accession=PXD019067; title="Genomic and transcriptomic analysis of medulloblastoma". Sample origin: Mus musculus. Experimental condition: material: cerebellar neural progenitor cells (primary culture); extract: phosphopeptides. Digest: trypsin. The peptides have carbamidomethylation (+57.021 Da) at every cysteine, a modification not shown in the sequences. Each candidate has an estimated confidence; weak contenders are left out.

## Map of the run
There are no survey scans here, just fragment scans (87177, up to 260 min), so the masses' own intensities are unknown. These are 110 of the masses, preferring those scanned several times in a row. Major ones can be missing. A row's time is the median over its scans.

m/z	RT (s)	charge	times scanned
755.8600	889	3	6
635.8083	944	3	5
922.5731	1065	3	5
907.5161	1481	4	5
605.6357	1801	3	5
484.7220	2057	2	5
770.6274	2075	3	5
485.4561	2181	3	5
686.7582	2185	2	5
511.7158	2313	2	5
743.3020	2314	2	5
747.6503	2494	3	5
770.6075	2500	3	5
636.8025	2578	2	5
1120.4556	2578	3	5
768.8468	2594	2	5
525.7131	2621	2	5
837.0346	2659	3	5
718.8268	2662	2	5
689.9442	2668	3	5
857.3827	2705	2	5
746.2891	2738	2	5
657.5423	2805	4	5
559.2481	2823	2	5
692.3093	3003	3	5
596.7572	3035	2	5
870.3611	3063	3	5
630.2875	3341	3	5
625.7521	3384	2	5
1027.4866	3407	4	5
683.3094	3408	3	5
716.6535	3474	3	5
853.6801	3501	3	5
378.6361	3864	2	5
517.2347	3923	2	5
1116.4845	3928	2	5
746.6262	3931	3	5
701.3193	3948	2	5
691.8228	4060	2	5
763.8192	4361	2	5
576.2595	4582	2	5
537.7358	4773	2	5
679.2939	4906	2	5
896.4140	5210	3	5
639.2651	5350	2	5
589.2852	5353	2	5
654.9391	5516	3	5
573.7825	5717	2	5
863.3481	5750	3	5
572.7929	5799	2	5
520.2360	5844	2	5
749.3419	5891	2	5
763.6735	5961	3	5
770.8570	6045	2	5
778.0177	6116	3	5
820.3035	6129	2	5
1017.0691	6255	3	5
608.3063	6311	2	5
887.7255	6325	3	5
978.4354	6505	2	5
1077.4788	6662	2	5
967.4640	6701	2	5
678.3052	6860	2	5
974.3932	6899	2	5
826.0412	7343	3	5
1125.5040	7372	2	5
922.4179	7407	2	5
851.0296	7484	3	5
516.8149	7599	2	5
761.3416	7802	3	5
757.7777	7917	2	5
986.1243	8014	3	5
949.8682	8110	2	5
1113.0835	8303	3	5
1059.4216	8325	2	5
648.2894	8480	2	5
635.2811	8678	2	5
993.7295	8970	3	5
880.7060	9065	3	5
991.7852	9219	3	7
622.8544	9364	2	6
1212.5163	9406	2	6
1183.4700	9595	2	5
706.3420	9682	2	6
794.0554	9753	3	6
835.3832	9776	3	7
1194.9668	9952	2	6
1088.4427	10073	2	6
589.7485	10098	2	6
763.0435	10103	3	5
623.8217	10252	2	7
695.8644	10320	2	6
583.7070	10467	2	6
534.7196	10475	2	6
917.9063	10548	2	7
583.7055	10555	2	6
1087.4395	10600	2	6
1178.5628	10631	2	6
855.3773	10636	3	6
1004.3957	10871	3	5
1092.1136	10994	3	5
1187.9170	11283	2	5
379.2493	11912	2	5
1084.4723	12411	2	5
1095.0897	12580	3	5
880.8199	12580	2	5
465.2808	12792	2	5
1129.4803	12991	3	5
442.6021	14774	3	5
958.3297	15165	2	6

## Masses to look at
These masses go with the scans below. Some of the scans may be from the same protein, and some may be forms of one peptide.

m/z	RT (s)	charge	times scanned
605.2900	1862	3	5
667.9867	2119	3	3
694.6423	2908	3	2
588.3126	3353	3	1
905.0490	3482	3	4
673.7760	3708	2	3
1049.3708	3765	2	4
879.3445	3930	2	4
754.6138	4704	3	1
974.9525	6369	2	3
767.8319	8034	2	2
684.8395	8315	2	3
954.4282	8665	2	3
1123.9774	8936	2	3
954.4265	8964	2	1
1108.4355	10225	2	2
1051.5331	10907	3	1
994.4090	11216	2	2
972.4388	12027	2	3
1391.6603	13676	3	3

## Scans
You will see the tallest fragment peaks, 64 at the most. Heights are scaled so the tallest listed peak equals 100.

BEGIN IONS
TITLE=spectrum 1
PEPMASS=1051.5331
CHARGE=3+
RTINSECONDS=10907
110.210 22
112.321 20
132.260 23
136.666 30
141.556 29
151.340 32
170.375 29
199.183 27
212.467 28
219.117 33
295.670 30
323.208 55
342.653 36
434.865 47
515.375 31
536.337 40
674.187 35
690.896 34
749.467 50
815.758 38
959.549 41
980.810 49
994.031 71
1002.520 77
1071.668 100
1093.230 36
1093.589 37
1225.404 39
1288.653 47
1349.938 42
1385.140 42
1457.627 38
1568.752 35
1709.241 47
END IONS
Possible sequences: {"TTSVS[Phospho]PSAELLPDSTSEEVAPPKPPLPGIR": "low", "TTS[Phospho]VSPSAELLPDSTSEEVAPPKPPLPGIR": "very low", "T[Phospho]TSVSPSAELLPDSTSEEVAPPKPPLPGIR": "very low"}
The site of the modification is ambiguous.
From: CRK SH3-binding GNRP (Rapgef1, Q3UHC1), if the peptide is right
Fragment annotation, assuming the first: y7 at 749.467 | y10 at 1071.668 | y10^2 at 536.337 | y19^2 at 994.031

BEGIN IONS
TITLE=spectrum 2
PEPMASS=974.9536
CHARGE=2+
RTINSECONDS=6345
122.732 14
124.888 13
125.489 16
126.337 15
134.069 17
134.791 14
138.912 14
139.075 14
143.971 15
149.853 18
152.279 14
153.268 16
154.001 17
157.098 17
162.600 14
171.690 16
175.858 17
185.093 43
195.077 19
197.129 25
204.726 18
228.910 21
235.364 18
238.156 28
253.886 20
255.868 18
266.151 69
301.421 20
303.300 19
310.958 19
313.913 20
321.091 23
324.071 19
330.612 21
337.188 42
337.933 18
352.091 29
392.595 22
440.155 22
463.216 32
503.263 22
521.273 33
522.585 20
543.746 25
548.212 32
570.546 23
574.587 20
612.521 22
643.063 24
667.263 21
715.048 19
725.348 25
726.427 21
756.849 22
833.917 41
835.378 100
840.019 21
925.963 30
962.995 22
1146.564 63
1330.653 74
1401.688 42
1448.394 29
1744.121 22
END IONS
Possible sequences: {"SPS[Phospho]PVAPSPLTPTSSSGDGK": "fairly high"}
From: RAB6-interacting golgin (Gorab, Q8BRM2)
Fragment annotation: y5 at 463.216 | y9 at 835.378 | y12 at 1146.564 | y14 at 1330.653 | y15 at 1401.688 | b2 at 185.093 | b3 at 352.091 | b5 at 548.212 | y18-H3PO4^2 at 833.917 | b6-H3PO4 at 521.273 | a2 at 157.098 | prec-H3PO4^2 at 925.963

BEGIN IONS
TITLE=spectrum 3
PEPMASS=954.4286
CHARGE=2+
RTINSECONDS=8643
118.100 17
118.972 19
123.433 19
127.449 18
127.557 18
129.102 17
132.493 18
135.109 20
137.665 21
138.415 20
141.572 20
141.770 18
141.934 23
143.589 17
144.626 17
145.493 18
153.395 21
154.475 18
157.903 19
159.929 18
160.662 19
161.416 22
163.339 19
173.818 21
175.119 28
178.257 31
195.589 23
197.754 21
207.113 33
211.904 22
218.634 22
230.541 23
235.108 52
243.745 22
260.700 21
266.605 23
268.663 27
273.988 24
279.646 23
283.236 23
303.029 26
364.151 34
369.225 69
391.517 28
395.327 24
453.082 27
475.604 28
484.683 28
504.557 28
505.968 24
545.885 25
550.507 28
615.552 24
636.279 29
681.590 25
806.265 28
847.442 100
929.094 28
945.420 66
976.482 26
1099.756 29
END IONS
Possible sequences: {"SFEVEEIEPPNST[Phospho]PPR": "medium", "SFEVEEIEPPNS[Phospho]TPPR": "very low"}
The site of the modification is ambiguous.
From: Septin-9 (Septin9, Q80UG5)
Fragment annotation, assuming the first: y1 at 175.119 | y3 at 369.225 | y8 at 945.420 | b2 at 235.108 | b3 at 364.151 | y8-H3PO4 at 847.442 | y9-H3PO4 at 976.482 | a2 at 207.113

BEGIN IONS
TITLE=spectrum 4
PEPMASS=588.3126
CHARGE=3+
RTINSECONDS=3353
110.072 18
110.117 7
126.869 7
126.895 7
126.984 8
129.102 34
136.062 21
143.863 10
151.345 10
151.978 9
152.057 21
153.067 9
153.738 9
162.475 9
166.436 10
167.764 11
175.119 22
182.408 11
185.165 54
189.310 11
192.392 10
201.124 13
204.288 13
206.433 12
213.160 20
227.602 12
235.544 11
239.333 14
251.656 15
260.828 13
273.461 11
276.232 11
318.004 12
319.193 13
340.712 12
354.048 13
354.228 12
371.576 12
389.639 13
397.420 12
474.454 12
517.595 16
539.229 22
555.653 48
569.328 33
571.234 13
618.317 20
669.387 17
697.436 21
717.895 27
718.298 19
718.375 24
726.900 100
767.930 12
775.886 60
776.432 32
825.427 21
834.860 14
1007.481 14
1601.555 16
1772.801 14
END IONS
Possible sequences: {"LVDSLSQRS[Phospho]PKPSLR": "medium", "LVDSLS[Phospho]QRSPKPSLR": "very low"}
The site of the modification is ambiguous.
From: Septin-9 (Septin9, Q80UG5)
Fragment annotation, assuming the first: y1 at 175.119 | y6 at 697.436 | y10^2 at 618.317 | y12^2 at 718.375 | y13^2 at 775.886 | y13^3 at 517.595 | y14^2 at 825.427 | b2 at 213.160 | y6-NH3^2 at 340.712 | y10-H3PO4^2 at 569.328 | y12-H3PO4^2 at 669.387 | y13-H3PO4^2 at 726.900 | y14-H3PO4^2 at 776.432 | a2 at 185.165 | prec-H3PO4^3 at 555.653 | internal-SL at 201.124

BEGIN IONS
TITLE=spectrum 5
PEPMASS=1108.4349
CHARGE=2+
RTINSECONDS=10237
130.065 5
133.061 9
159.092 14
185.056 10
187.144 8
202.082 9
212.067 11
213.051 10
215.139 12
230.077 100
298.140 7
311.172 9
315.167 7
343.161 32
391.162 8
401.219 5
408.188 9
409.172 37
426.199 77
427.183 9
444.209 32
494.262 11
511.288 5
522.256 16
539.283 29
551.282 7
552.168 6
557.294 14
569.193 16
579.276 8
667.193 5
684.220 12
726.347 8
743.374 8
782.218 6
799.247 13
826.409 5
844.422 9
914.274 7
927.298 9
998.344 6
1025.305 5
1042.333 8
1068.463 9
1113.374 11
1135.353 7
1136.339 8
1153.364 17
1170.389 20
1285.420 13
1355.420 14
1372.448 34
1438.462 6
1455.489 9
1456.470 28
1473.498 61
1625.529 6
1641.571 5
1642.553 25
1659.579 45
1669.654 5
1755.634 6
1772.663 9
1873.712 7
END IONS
Possible sequences: not identified

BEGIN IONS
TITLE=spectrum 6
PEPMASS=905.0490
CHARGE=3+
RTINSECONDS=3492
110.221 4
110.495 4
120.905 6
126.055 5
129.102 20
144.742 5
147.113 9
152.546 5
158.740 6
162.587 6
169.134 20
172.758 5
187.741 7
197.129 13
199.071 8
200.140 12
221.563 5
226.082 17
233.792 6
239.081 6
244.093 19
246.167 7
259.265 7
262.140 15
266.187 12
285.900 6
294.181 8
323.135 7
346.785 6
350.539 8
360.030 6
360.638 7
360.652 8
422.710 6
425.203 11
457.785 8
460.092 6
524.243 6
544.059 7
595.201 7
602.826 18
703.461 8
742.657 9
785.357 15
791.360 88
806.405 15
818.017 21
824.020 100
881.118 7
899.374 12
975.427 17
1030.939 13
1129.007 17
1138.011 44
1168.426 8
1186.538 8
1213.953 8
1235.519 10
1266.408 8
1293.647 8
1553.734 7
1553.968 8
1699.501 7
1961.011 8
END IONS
Possible sequences: {"ENPPVEDS[Phospho]SDEDDKRNPGNLYDK": "low", "ENPPVEDSS[Phospho]DEDDKRNPGNLYDK": "low"}
The site of the modification is ambiguous.
From: Dolichyl-diphosphooligosaccharide--protein glycosyltransferase subunit STT3B (Stt3b, Q3TDQ1)
Fragment annotation, assuming the first: y1 at 147.113 | y2 at 262.140 | y3 at 425.203 | y7 at 806.405 | y10^2 at 602.826 | y21^2 at 1235.519 | y21^3 at 824.020 | b2 at 244.093 | y1-H2O at 129.102 | y17-H3PO4^2 at 975.427 | y20-H3PO4^2 at 1138.011 | y21-H3PO4^2 at 1186.538 | b2-H2O at 226.082 | b3-H2O at 323.135 | prec-NH3^3 at 899.374 | internal-PPV at 294.181

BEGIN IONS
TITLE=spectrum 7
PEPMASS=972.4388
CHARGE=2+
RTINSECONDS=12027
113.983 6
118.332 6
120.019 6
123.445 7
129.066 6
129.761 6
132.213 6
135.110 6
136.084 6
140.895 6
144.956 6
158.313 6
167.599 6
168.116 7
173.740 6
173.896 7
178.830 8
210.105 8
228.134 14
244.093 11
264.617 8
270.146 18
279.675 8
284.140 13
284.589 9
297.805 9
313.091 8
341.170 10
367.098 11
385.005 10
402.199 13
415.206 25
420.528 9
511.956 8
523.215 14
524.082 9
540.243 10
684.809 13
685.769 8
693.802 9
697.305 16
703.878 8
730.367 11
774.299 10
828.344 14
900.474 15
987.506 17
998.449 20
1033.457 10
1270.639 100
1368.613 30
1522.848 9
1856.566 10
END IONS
Possible sequences: {"SSLNSSPWSGLMALGNS[Phospho]R": "fairly high"}
From: Dolichyl-diphosphooligosaccharide--protein glycosyltransferase subunit STT3B (Stt3b, Q3TDQ1)
Fragment annotation: y6 at 697.305 | y7 at 828.344 | y9 at 998.449 | y12 at 1368.613 | y12^2 at 684.809 | b4 at 402.199 | y4-H3PO4 at 415.206 | y7-H3PO4 at 730.367 | y9-H3PO4 at 900.474 | y10-H3PO4 at 987.506 | y12-H3PO4 at 1270.639 | b3-H2O at 270.146 | internal-LN at 228.134 | internal-PW at 284.140

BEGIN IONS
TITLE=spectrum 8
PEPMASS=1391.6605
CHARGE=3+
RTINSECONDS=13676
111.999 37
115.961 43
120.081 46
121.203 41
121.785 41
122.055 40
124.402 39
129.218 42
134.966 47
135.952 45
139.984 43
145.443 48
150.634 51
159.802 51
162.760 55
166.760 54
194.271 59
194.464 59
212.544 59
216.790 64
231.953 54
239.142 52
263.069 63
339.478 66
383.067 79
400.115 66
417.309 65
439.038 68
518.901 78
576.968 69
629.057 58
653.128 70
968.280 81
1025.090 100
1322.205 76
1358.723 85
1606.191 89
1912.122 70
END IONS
Possible sequences: none found

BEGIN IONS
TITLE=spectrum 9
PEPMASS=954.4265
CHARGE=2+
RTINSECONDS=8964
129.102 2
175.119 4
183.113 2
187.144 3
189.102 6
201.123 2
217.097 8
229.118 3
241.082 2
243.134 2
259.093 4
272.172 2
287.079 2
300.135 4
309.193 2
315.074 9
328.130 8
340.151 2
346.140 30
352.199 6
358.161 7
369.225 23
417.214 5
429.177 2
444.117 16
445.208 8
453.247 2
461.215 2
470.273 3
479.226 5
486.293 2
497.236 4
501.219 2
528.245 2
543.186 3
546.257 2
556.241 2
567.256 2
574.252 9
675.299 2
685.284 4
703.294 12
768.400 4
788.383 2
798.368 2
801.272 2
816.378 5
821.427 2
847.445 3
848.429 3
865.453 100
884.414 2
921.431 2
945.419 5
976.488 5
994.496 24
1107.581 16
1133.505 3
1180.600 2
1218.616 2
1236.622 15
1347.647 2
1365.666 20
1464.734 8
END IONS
Possible sequences: {"S[Phospho]FEVEEIEPPNSTPPR": "high"}
From: Septin-9 (Septin9, Q80UG5)
Fragment annotation: y1 at 175.119 | y2 at 272.172 | y3 at 369.225 | y4 at 470.273 | y7 at 768.400 | y8 at 865.453 | y9 at 994.496 | y10 at 1107.581 | y11 at 1236.622 | y12 at 1365.666 | y13 at 1464.734 | b2 at 315.074 | b3 at 444.117 | b4 at 543.186 | b6 at 801.272 | y3-NH3 at 352.199 | y4-NH3 at 453.247 | y8-H2O at 847.445 | y8-NH3 at 848.429 | y9-H2O at 976.488 | y11-H2O at 1218.616 | y12-H2O at 1347.647 | y14-H2O^2 at 788.383 | b2-H3PO4 at 217.097 | b3-H3PO4 at 346.140 | b4-H3PO4 at 445.208 | b5-H3PO4 at 574.252 | b6-H3PO4 at 703.294 | b7-H3PO4 at 816.378 | a2 at 287.079 | prec-H2O^2 at 945.419 | internal-EV-CO at 201.123 | internal-EV at 229.118 | internal-EE-H2O at 241.082 | internal-EI at 243.134 | internal-EE at 259.093 | internal-EVE-H2O at 340.151 | internal-EVE at 358.161 | internal-PPNST at 497.236 | internal-EEIE at 501.219

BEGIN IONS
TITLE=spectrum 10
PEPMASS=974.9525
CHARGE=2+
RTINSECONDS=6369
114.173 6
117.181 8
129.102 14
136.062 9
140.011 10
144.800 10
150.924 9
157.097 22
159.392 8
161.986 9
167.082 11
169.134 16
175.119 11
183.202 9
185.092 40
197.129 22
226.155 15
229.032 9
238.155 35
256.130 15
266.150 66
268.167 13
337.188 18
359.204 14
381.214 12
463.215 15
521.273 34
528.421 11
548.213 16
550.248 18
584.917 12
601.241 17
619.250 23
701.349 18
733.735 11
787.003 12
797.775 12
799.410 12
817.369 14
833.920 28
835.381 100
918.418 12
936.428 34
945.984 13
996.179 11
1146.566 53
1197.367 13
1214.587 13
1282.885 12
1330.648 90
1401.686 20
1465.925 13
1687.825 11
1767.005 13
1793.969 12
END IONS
Same precursor as scan 2 and at about the same time. Shared peaks include scan 2's b2, b5, y5, y9, y12, y14 and y15.
Possible sequences: {"SPS[Phospho]PVAPSPLTPTSSSGDGK": "fairly high"}
From: RAB6-interacting golgin (Gorab, Q8BRM2)
Fragment annotation: y5 at 463.215 | y6 at 550.248 | y9 at 835.381 | y10 at 936.428 | y12 at 1146.566 | y14 at 1330.648 | y15 at 1401.686 | y15^2 at 701.349 | y17^2 at 799.410 | b2 at 185.092 | b5 at 548.213 | b6 at 619.250 | y1-H2O at 129.102 | y9-H2O at 817.369 | y10-H2O at 918.418 | y18-H3PO4^2 at 833.920 | b2-H2O at 167.082 | b6-H3PO4 at 521.273 | b6-H2O at 601.241 | a2 at 157.097 | internal-PV-CO at 169.134 | internal-PV at 197.129 | internal-APS at 256.130 | internal-PVA at 268.167

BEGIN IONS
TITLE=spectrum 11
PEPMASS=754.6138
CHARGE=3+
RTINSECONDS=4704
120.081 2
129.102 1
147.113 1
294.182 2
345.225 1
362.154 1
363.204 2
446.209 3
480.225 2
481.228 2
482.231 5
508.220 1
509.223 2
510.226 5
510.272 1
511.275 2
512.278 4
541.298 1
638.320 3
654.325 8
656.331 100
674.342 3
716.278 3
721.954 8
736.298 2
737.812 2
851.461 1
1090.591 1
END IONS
Possible sequences: {"[Acetyl]-SNGY[Phospho]EDHMAEDCRDDIGR": "very low", "[Acetyl]-S[Phospho]NGYEDHMAEDCRDDIGR": "very low"}
The site of the modification is ambiguous.
From: ELAV-like protein 1 (Elavl1, P70372), if the peptide is right
Fragment annotation, assuming the first: y3 at 345.225 | y7^2 at 446.209 | y12^2 at 737.812 | prec-H3PO4^3 at 721.954

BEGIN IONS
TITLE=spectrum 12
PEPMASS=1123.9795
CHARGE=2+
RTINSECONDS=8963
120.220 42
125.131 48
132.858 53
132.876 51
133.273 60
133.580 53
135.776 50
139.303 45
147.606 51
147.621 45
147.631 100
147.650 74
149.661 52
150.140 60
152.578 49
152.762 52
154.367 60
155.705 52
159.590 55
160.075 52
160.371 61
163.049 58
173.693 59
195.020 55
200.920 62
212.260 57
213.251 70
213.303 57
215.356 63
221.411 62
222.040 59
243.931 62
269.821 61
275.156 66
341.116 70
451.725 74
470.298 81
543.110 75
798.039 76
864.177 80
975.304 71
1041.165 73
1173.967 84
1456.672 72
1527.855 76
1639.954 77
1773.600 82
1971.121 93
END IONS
Possible sequences: no confident match

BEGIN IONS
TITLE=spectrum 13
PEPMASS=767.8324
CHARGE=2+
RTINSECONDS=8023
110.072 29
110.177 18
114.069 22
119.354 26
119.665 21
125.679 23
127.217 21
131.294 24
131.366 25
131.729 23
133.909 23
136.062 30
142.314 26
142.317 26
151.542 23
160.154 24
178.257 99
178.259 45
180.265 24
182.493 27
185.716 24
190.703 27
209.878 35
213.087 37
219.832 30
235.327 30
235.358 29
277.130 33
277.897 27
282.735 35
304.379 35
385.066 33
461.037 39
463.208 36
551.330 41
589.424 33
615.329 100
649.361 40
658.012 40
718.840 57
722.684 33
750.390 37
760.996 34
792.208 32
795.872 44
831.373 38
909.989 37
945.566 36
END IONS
Possible sequences: none found

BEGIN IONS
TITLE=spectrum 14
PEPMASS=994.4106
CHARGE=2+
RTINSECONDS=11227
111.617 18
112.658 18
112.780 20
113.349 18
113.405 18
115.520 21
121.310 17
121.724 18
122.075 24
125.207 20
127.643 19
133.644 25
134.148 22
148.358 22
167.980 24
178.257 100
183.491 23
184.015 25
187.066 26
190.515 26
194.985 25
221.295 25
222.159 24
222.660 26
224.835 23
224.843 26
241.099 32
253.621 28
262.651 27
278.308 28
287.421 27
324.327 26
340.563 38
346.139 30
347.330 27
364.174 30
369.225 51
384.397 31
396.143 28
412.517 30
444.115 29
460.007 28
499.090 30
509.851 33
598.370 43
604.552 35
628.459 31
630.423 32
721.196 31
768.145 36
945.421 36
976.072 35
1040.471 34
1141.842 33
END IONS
Possible sequences: {"S[Phospho]FEVEEIEPPNST[Phospho]PPR": "low", "S[Phospho]FEVEEIEPPNS[Phospho]TPPR": "very low"}
The site of the modification is ambiguous.
From: Septin-9 (Septin9, Q80UG5), if the peptide is right
Fragment annotation, assuming the first: y3 at 369.225 | y8 at 945.421 | b3 at 444.115 | b3-H3PO4 at 346.139

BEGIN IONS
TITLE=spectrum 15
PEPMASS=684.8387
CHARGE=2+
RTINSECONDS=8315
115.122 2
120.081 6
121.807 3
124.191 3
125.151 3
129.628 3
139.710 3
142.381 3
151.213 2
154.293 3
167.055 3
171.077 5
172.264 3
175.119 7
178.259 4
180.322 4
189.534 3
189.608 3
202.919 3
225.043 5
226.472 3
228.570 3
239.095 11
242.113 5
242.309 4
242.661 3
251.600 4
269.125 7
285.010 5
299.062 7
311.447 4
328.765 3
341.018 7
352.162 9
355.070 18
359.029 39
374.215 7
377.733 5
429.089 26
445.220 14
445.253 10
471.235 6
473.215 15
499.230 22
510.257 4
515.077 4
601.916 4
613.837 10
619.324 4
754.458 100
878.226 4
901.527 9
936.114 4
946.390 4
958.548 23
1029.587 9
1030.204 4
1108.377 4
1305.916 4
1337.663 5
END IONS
Possible sequences: {"TS[Phospho]AAGFPLVAAQR": "medium", "T[Phospho]SAAGFPLVAAQR": "very low"}
The site of the modification is ambiguous.
From: Zinc finger CCCH-type antiviral protein 1 (Zc3hav1, Q3UPF5)
Fragment annotation, assuming the first: y1 at 175.119 | y3 at 374.215 | y4 at 445.253 | y7 at 754.458 | y7^2 at 377.733 | y8 at 901.527 | y9 at 958.548 | y10 at 1029.587 | b2-H3PO4 at 171.077 | b3-H3PO4 at 242.113 | imm(F) at 120.081

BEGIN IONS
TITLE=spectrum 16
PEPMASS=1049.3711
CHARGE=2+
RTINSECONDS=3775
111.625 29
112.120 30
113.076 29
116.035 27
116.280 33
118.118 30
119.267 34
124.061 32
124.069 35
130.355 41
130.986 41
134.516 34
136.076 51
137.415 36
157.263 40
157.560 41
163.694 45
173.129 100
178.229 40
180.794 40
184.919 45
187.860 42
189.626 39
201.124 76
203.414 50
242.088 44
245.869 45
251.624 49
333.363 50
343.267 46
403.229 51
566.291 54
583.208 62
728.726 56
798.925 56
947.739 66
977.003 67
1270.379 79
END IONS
Possible sequences: {"SLDSDES[Phospho]EDEDDDYQQK": "very low", "SLDS[Phospho]DESEDEDDDYQQK": "very low", "S[Phospho]LDSDESEDEDDDYQQK": "very low"}
The site of the modification is ambiguous.
From: 28 kDa heat- and acid-stable phosphoprotein (Pdap1, Q3UHX2), if the peptide is right
Fragment annotation, assuming the first: y3 at 403.229 | y4 at 566.291 | b2 at 201.124 | a2 at 173.129 | imm(Y) at 136.076

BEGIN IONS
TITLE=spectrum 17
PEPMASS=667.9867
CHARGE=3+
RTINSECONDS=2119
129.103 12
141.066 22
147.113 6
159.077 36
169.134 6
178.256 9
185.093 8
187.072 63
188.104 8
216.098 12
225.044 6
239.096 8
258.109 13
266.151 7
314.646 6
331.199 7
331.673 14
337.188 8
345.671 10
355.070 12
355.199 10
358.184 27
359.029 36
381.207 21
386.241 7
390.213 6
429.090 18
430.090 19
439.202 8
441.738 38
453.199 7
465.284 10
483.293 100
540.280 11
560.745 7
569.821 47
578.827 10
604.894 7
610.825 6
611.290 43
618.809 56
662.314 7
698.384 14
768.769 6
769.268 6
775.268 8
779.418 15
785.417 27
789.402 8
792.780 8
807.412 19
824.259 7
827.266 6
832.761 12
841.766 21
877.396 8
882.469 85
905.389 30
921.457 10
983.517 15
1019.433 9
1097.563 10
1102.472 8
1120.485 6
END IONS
Possible sequences: {"NSRPSS[Phospho]PVNTPSSQPPAAK": "medium", "NSRPS[Phospho]SPVNTPSSQPPAAK": "very low"}
The site of the modification is ambiguous.
From: Protein enabled homolog (Enah, Q03173)
Fragment annotation, assuming the first: y1 at 147.113 | y4 at 386.241 | y5 at 483.293 | y7 at 698.384 | y8 at 785.417 | y9 at 882.469 | y9^2 at 441.738 | y10 at 983.517 | y11 at 1097.563 | b3 at 358.184 | b8 at 905.389 | b8^2 at 453.199 | b9 at 1019.433 | b10 at 1120.485 | b10^2 at 560.745 | y1-H2O at 129.103 | y11-H2O^2 at 540.280 | b6-H3PO4 at 611.290 | b8-H3PO4 at 807.412 | b9-H3PO4 at 921.457 | b10-H2O at 1102.472 | a8 at 877.396 | prec-NH3^3 at 662.314 | internal-PS at 185.093 | internal-NT-CO at 188.104 | internal-NT at 216.098 | internal-PPA at 266.151 | internal-PPAA at 337.188

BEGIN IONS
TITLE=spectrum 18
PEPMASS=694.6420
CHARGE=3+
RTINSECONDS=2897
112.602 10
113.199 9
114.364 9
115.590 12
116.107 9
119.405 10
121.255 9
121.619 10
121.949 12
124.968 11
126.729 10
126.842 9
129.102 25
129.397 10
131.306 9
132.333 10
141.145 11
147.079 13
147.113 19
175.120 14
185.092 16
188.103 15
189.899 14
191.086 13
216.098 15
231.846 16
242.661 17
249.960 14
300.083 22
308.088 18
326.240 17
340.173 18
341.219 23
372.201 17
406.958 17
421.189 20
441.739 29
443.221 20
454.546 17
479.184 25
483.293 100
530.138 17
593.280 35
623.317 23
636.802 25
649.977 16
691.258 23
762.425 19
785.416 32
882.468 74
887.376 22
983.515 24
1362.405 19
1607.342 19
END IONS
Possible sequences: {"NS[Phospho]RPSS[Phospho]PVNTPSSQPPAAK": "medium", "NS[Phospho]RPS[Phospho]SPVNTPSSQPPAAK": "very low", "NSRPS[Phospho]S[Phospho]PVNTPSSQPPAAK": "very low"}
The site of the modification is ambiguous.
From: Protein enabled homolog (Enah, Q03173)
Fragment annotation, assuming the first: y1 at 147.113 | y5 at 483.293 | y8 at 785.416 | y9 at 882.468 | y9^2 at 441.739 | y10 at 983.515 | y1-H2O at 129.102 | b3-H3PO4 at 340.173 | b6-H3PO4 at 691.258 | b8-H3PO4 at 887.376

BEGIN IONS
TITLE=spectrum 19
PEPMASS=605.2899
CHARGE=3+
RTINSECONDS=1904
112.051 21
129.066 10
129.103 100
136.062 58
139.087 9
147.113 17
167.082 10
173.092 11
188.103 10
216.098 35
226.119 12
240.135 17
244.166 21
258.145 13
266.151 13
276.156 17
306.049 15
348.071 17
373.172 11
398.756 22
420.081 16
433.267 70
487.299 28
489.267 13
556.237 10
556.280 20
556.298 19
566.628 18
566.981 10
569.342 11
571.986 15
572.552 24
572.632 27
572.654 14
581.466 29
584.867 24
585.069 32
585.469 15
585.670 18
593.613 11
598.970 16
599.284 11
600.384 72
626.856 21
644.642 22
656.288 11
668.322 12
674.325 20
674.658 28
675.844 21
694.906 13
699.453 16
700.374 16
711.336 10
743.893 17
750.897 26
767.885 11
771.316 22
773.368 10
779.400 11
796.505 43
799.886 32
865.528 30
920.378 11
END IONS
Possible sequences: {"TNTM[Oxidation]N[Deamidated]GS[Phospho]KSPVISRPK": "fairly high"}
From: Protein enabled homolog (Enah, Q03173)
Fragment annotation: y1 at 147.113 | y2 at 244.166 | y4 at 487.299 | y5 at 600.384 | y6 at 699.453 | y7 at 796.505 | y7^2 at 398.756 | y12^2 at 675.844 | y14^2 at 799.886 | b2 at 216.098 | y1-H2O at 129.103 | y8-H2O at 865.528 | y8-H2O^2 at 433.267 | y11-H3PO4^2 at 569.342 | y12-H3PO4^2 at 626.856 | y13-H3PO4^2 at 700.374 | y14-H3PO4^2 at 750.897 | y14-CH4SO^2 at 767.885 | b9-H3PO4 at 920.378 | a2 at 188.103 | prec-H3PO4^3 at 572.632 | prec-H2O^3 at 599.284

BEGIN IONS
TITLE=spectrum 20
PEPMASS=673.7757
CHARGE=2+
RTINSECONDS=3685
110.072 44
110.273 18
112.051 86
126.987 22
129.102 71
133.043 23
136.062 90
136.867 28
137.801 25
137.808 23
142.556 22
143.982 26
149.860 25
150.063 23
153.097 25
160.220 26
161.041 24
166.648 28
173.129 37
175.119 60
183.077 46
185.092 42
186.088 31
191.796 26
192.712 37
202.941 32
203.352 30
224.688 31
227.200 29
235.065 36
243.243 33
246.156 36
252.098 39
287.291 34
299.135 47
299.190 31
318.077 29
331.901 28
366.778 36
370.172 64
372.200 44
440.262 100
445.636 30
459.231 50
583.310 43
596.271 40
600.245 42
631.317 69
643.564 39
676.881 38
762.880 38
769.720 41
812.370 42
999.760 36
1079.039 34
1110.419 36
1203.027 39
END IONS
Possible sequences: {"[Acetyl]-AANATM[Oxidation]ATSGS[Phospho]AR": "fairly high"}
From: Eukaryotic initiation factor 4A-III (Eif4a3, Q91VC3)
Fragment annotation: y1 at 175.119 | y2 at 246.156 | b2 at 185.092 | b3 at 299.135 | b4 at 370.172 | y4-H3PO4 at 372.200 | y5-H3PO4 at 459.231 | y7-H3PO4 at 631.317 | b6-H2O at 600.245

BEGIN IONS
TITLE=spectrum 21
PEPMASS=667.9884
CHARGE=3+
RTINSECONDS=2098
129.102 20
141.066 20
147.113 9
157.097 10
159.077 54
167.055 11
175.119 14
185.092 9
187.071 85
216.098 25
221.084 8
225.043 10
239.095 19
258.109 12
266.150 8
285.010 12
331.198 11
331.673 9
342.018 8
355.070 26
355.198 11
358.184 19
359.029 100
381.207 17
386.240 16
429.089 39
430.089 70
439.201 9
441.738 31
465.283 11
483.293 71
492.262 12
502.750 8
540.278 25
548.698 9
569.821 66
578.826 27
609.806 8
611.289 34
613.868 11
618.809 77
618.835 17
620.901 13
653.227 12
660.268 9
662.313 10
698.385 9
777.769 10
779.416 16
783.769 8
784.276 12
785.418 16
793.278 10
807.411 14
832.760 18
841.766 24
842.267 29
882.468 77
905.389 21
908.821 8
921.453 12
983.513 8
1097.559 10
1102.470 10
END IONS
Possible sequences: {"NSRPSS[Phospho]PVNTPSSQPPAAK": "medium", "NSRPS[Phospho]SPVNTPSSQPPAAK": "very low"}
The site of the modification is ambiguous.
From: Protein enabled homolog (Enah, Q03173)
Fragment annotation, assuming the first: y1 at 147.113 | y4 at 386.240 | y5 at 483.293 | y7 at 698.385 | y8 at 785.418 | y9 at 882.468 | y9^2 at 441.738 | y10 at 983.513 | y10^2 at 492.262 | y11 at 1097.559 | b3 at 358.184 | b8 at 905.389 | y1-H2O at 129.102 | y11-H2O^2 at 540.278 | b6-H3PO4 at 611.289 | b8-H3PO4 at 807.411 | b9-H3PO4 at 921.453 | b10-H2O at 1102.470 | prec-NH3^3 at 662.313 | internal-PPA at 266.150

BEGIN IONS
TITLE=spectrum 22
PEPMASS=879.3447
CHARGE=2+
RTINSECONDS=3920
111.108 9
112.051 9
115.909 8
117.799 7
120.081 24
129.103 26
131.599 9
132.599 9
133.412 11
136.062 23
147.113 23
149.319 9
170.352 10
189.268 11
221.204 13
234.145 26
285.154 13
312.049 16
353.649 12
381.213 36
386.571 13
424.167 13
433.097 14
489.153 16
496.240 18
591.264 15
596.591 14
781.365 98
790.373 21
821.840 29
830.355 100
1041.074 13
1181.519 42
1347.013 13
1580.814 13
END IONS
Possible sequences: {"NDVS[Phospho]RENS[Phospho]TVDFSK": "low", "NDVS[Phospho]RENST[Phospho]VDFSK": "very low", "NDVSRENS[Phospho]T[Phospho]VDFSK": "very low"}
The site of the modification is ambiguous.
From: Sodium-driven chloride bicarbonate exchanger (Slc4a10, Q5DTL9)
Fragment annotation, assuming the first: y1 at 147.113 | y2 at 234.145 | y3 at 381.213 | y4 at 496.240 | y1-H2O at 129.103 | prec-H3PO4^2 at 830.355 | imm(F) at 120.081

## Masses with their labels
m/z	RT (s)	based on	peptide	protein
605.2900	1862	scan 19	TNTM[Oxidation]N[Deamidated]GS[Phospho]KSPVISRPK	Enah
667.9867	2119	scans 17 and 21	NSRPSS[Phospho]PVNTPSSQPPAAK (site uncertain)	Enah
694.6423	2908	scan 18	NS[Phospho]RPSS[Phospho]PVNTPSSQPPAAK (site uncertain)	Enah
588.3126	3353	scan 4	LVDSLSQRS[Phospho]PKPSLR (site uncertain)	Septin9
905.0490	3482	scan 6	ENPPVEDS[Phospho]SDEDDKRNPGNLYDK (site uncertain)	Stt3b
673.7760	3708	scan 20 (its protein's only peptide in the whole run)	[Acetyl]-AANATM[Oxidation]ATSGS[Phospho]AR	Eif4a3 (rests on one peptide)
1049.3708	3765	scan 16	SLDSDES[Phospho]EDEDDDYQQK (only a guess)	Pdap1, if the peptide is right
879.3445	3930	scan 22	NDVS[Phospho]RENS[Phospho]TVDFSK (site uncertain)	Slc4a10
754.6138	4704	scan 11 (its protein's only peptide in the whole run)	[Acetyl]-SNGY[Phospho]EDHMAEDCRDDIGR (only a guess)	Elavl1, if the peptide is right (rests on one peptide)
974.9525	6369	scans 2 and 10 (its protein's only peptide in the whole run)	SPS[Phospho]PVAPSPLTPTSSSGDGK	Gorab (rests on one peptide)
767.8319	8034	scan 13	unknown	-
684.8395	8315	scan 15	TS[Phospho]AAGFPLVAAQR (site uncertain)	Zc3hav1
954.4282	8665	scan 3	SFEVEEIEPPNST[Phospho]PPR (site uncertain)	Septin9
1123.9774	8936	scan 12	unknown	-
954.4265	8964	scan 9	S[Phospho]FEVEEIEPPNSTPPR	Septin9
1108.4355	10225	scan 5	unknown	-
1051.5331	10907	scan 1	TTSVS[Phospho]PSAELLPDSTSEEVAPPKPPLPGIR (only a guess)	Rapgef1, if the peptide is right
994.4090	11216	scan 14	S[Phospho]FEVEEIEPPNST[Phospho]PPR (only a guess)	Septin9, if the peptide is right
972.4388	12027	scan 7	SSLNSSPWSGLMALGNS[Phospho]R	Stt3b
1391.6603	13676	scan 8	unknown	-

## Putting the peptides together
- Scans 3, 4 and 9: 2 peptides of Septin-9 (Septin9, Q80UG5). These scans cover residues 30-45 and 77-91 of its 583 residues. Scan 14 may belong here too.
- Scans 6 and 7: 2 peptides of Dolichyl-diphosphooligosaccharide--protein glycosyltransferase subunit STT3B (Stt3b, Q3TDQ1). These scans cover residues 13-30 and 488-510 of its 823 residues.
- Scans 17, 18, 19 and 21: 2 peptides of Protein enabled homolog (Enah, Q03173). These scans cover residues 350-368 and 732-747 of its 802 residues.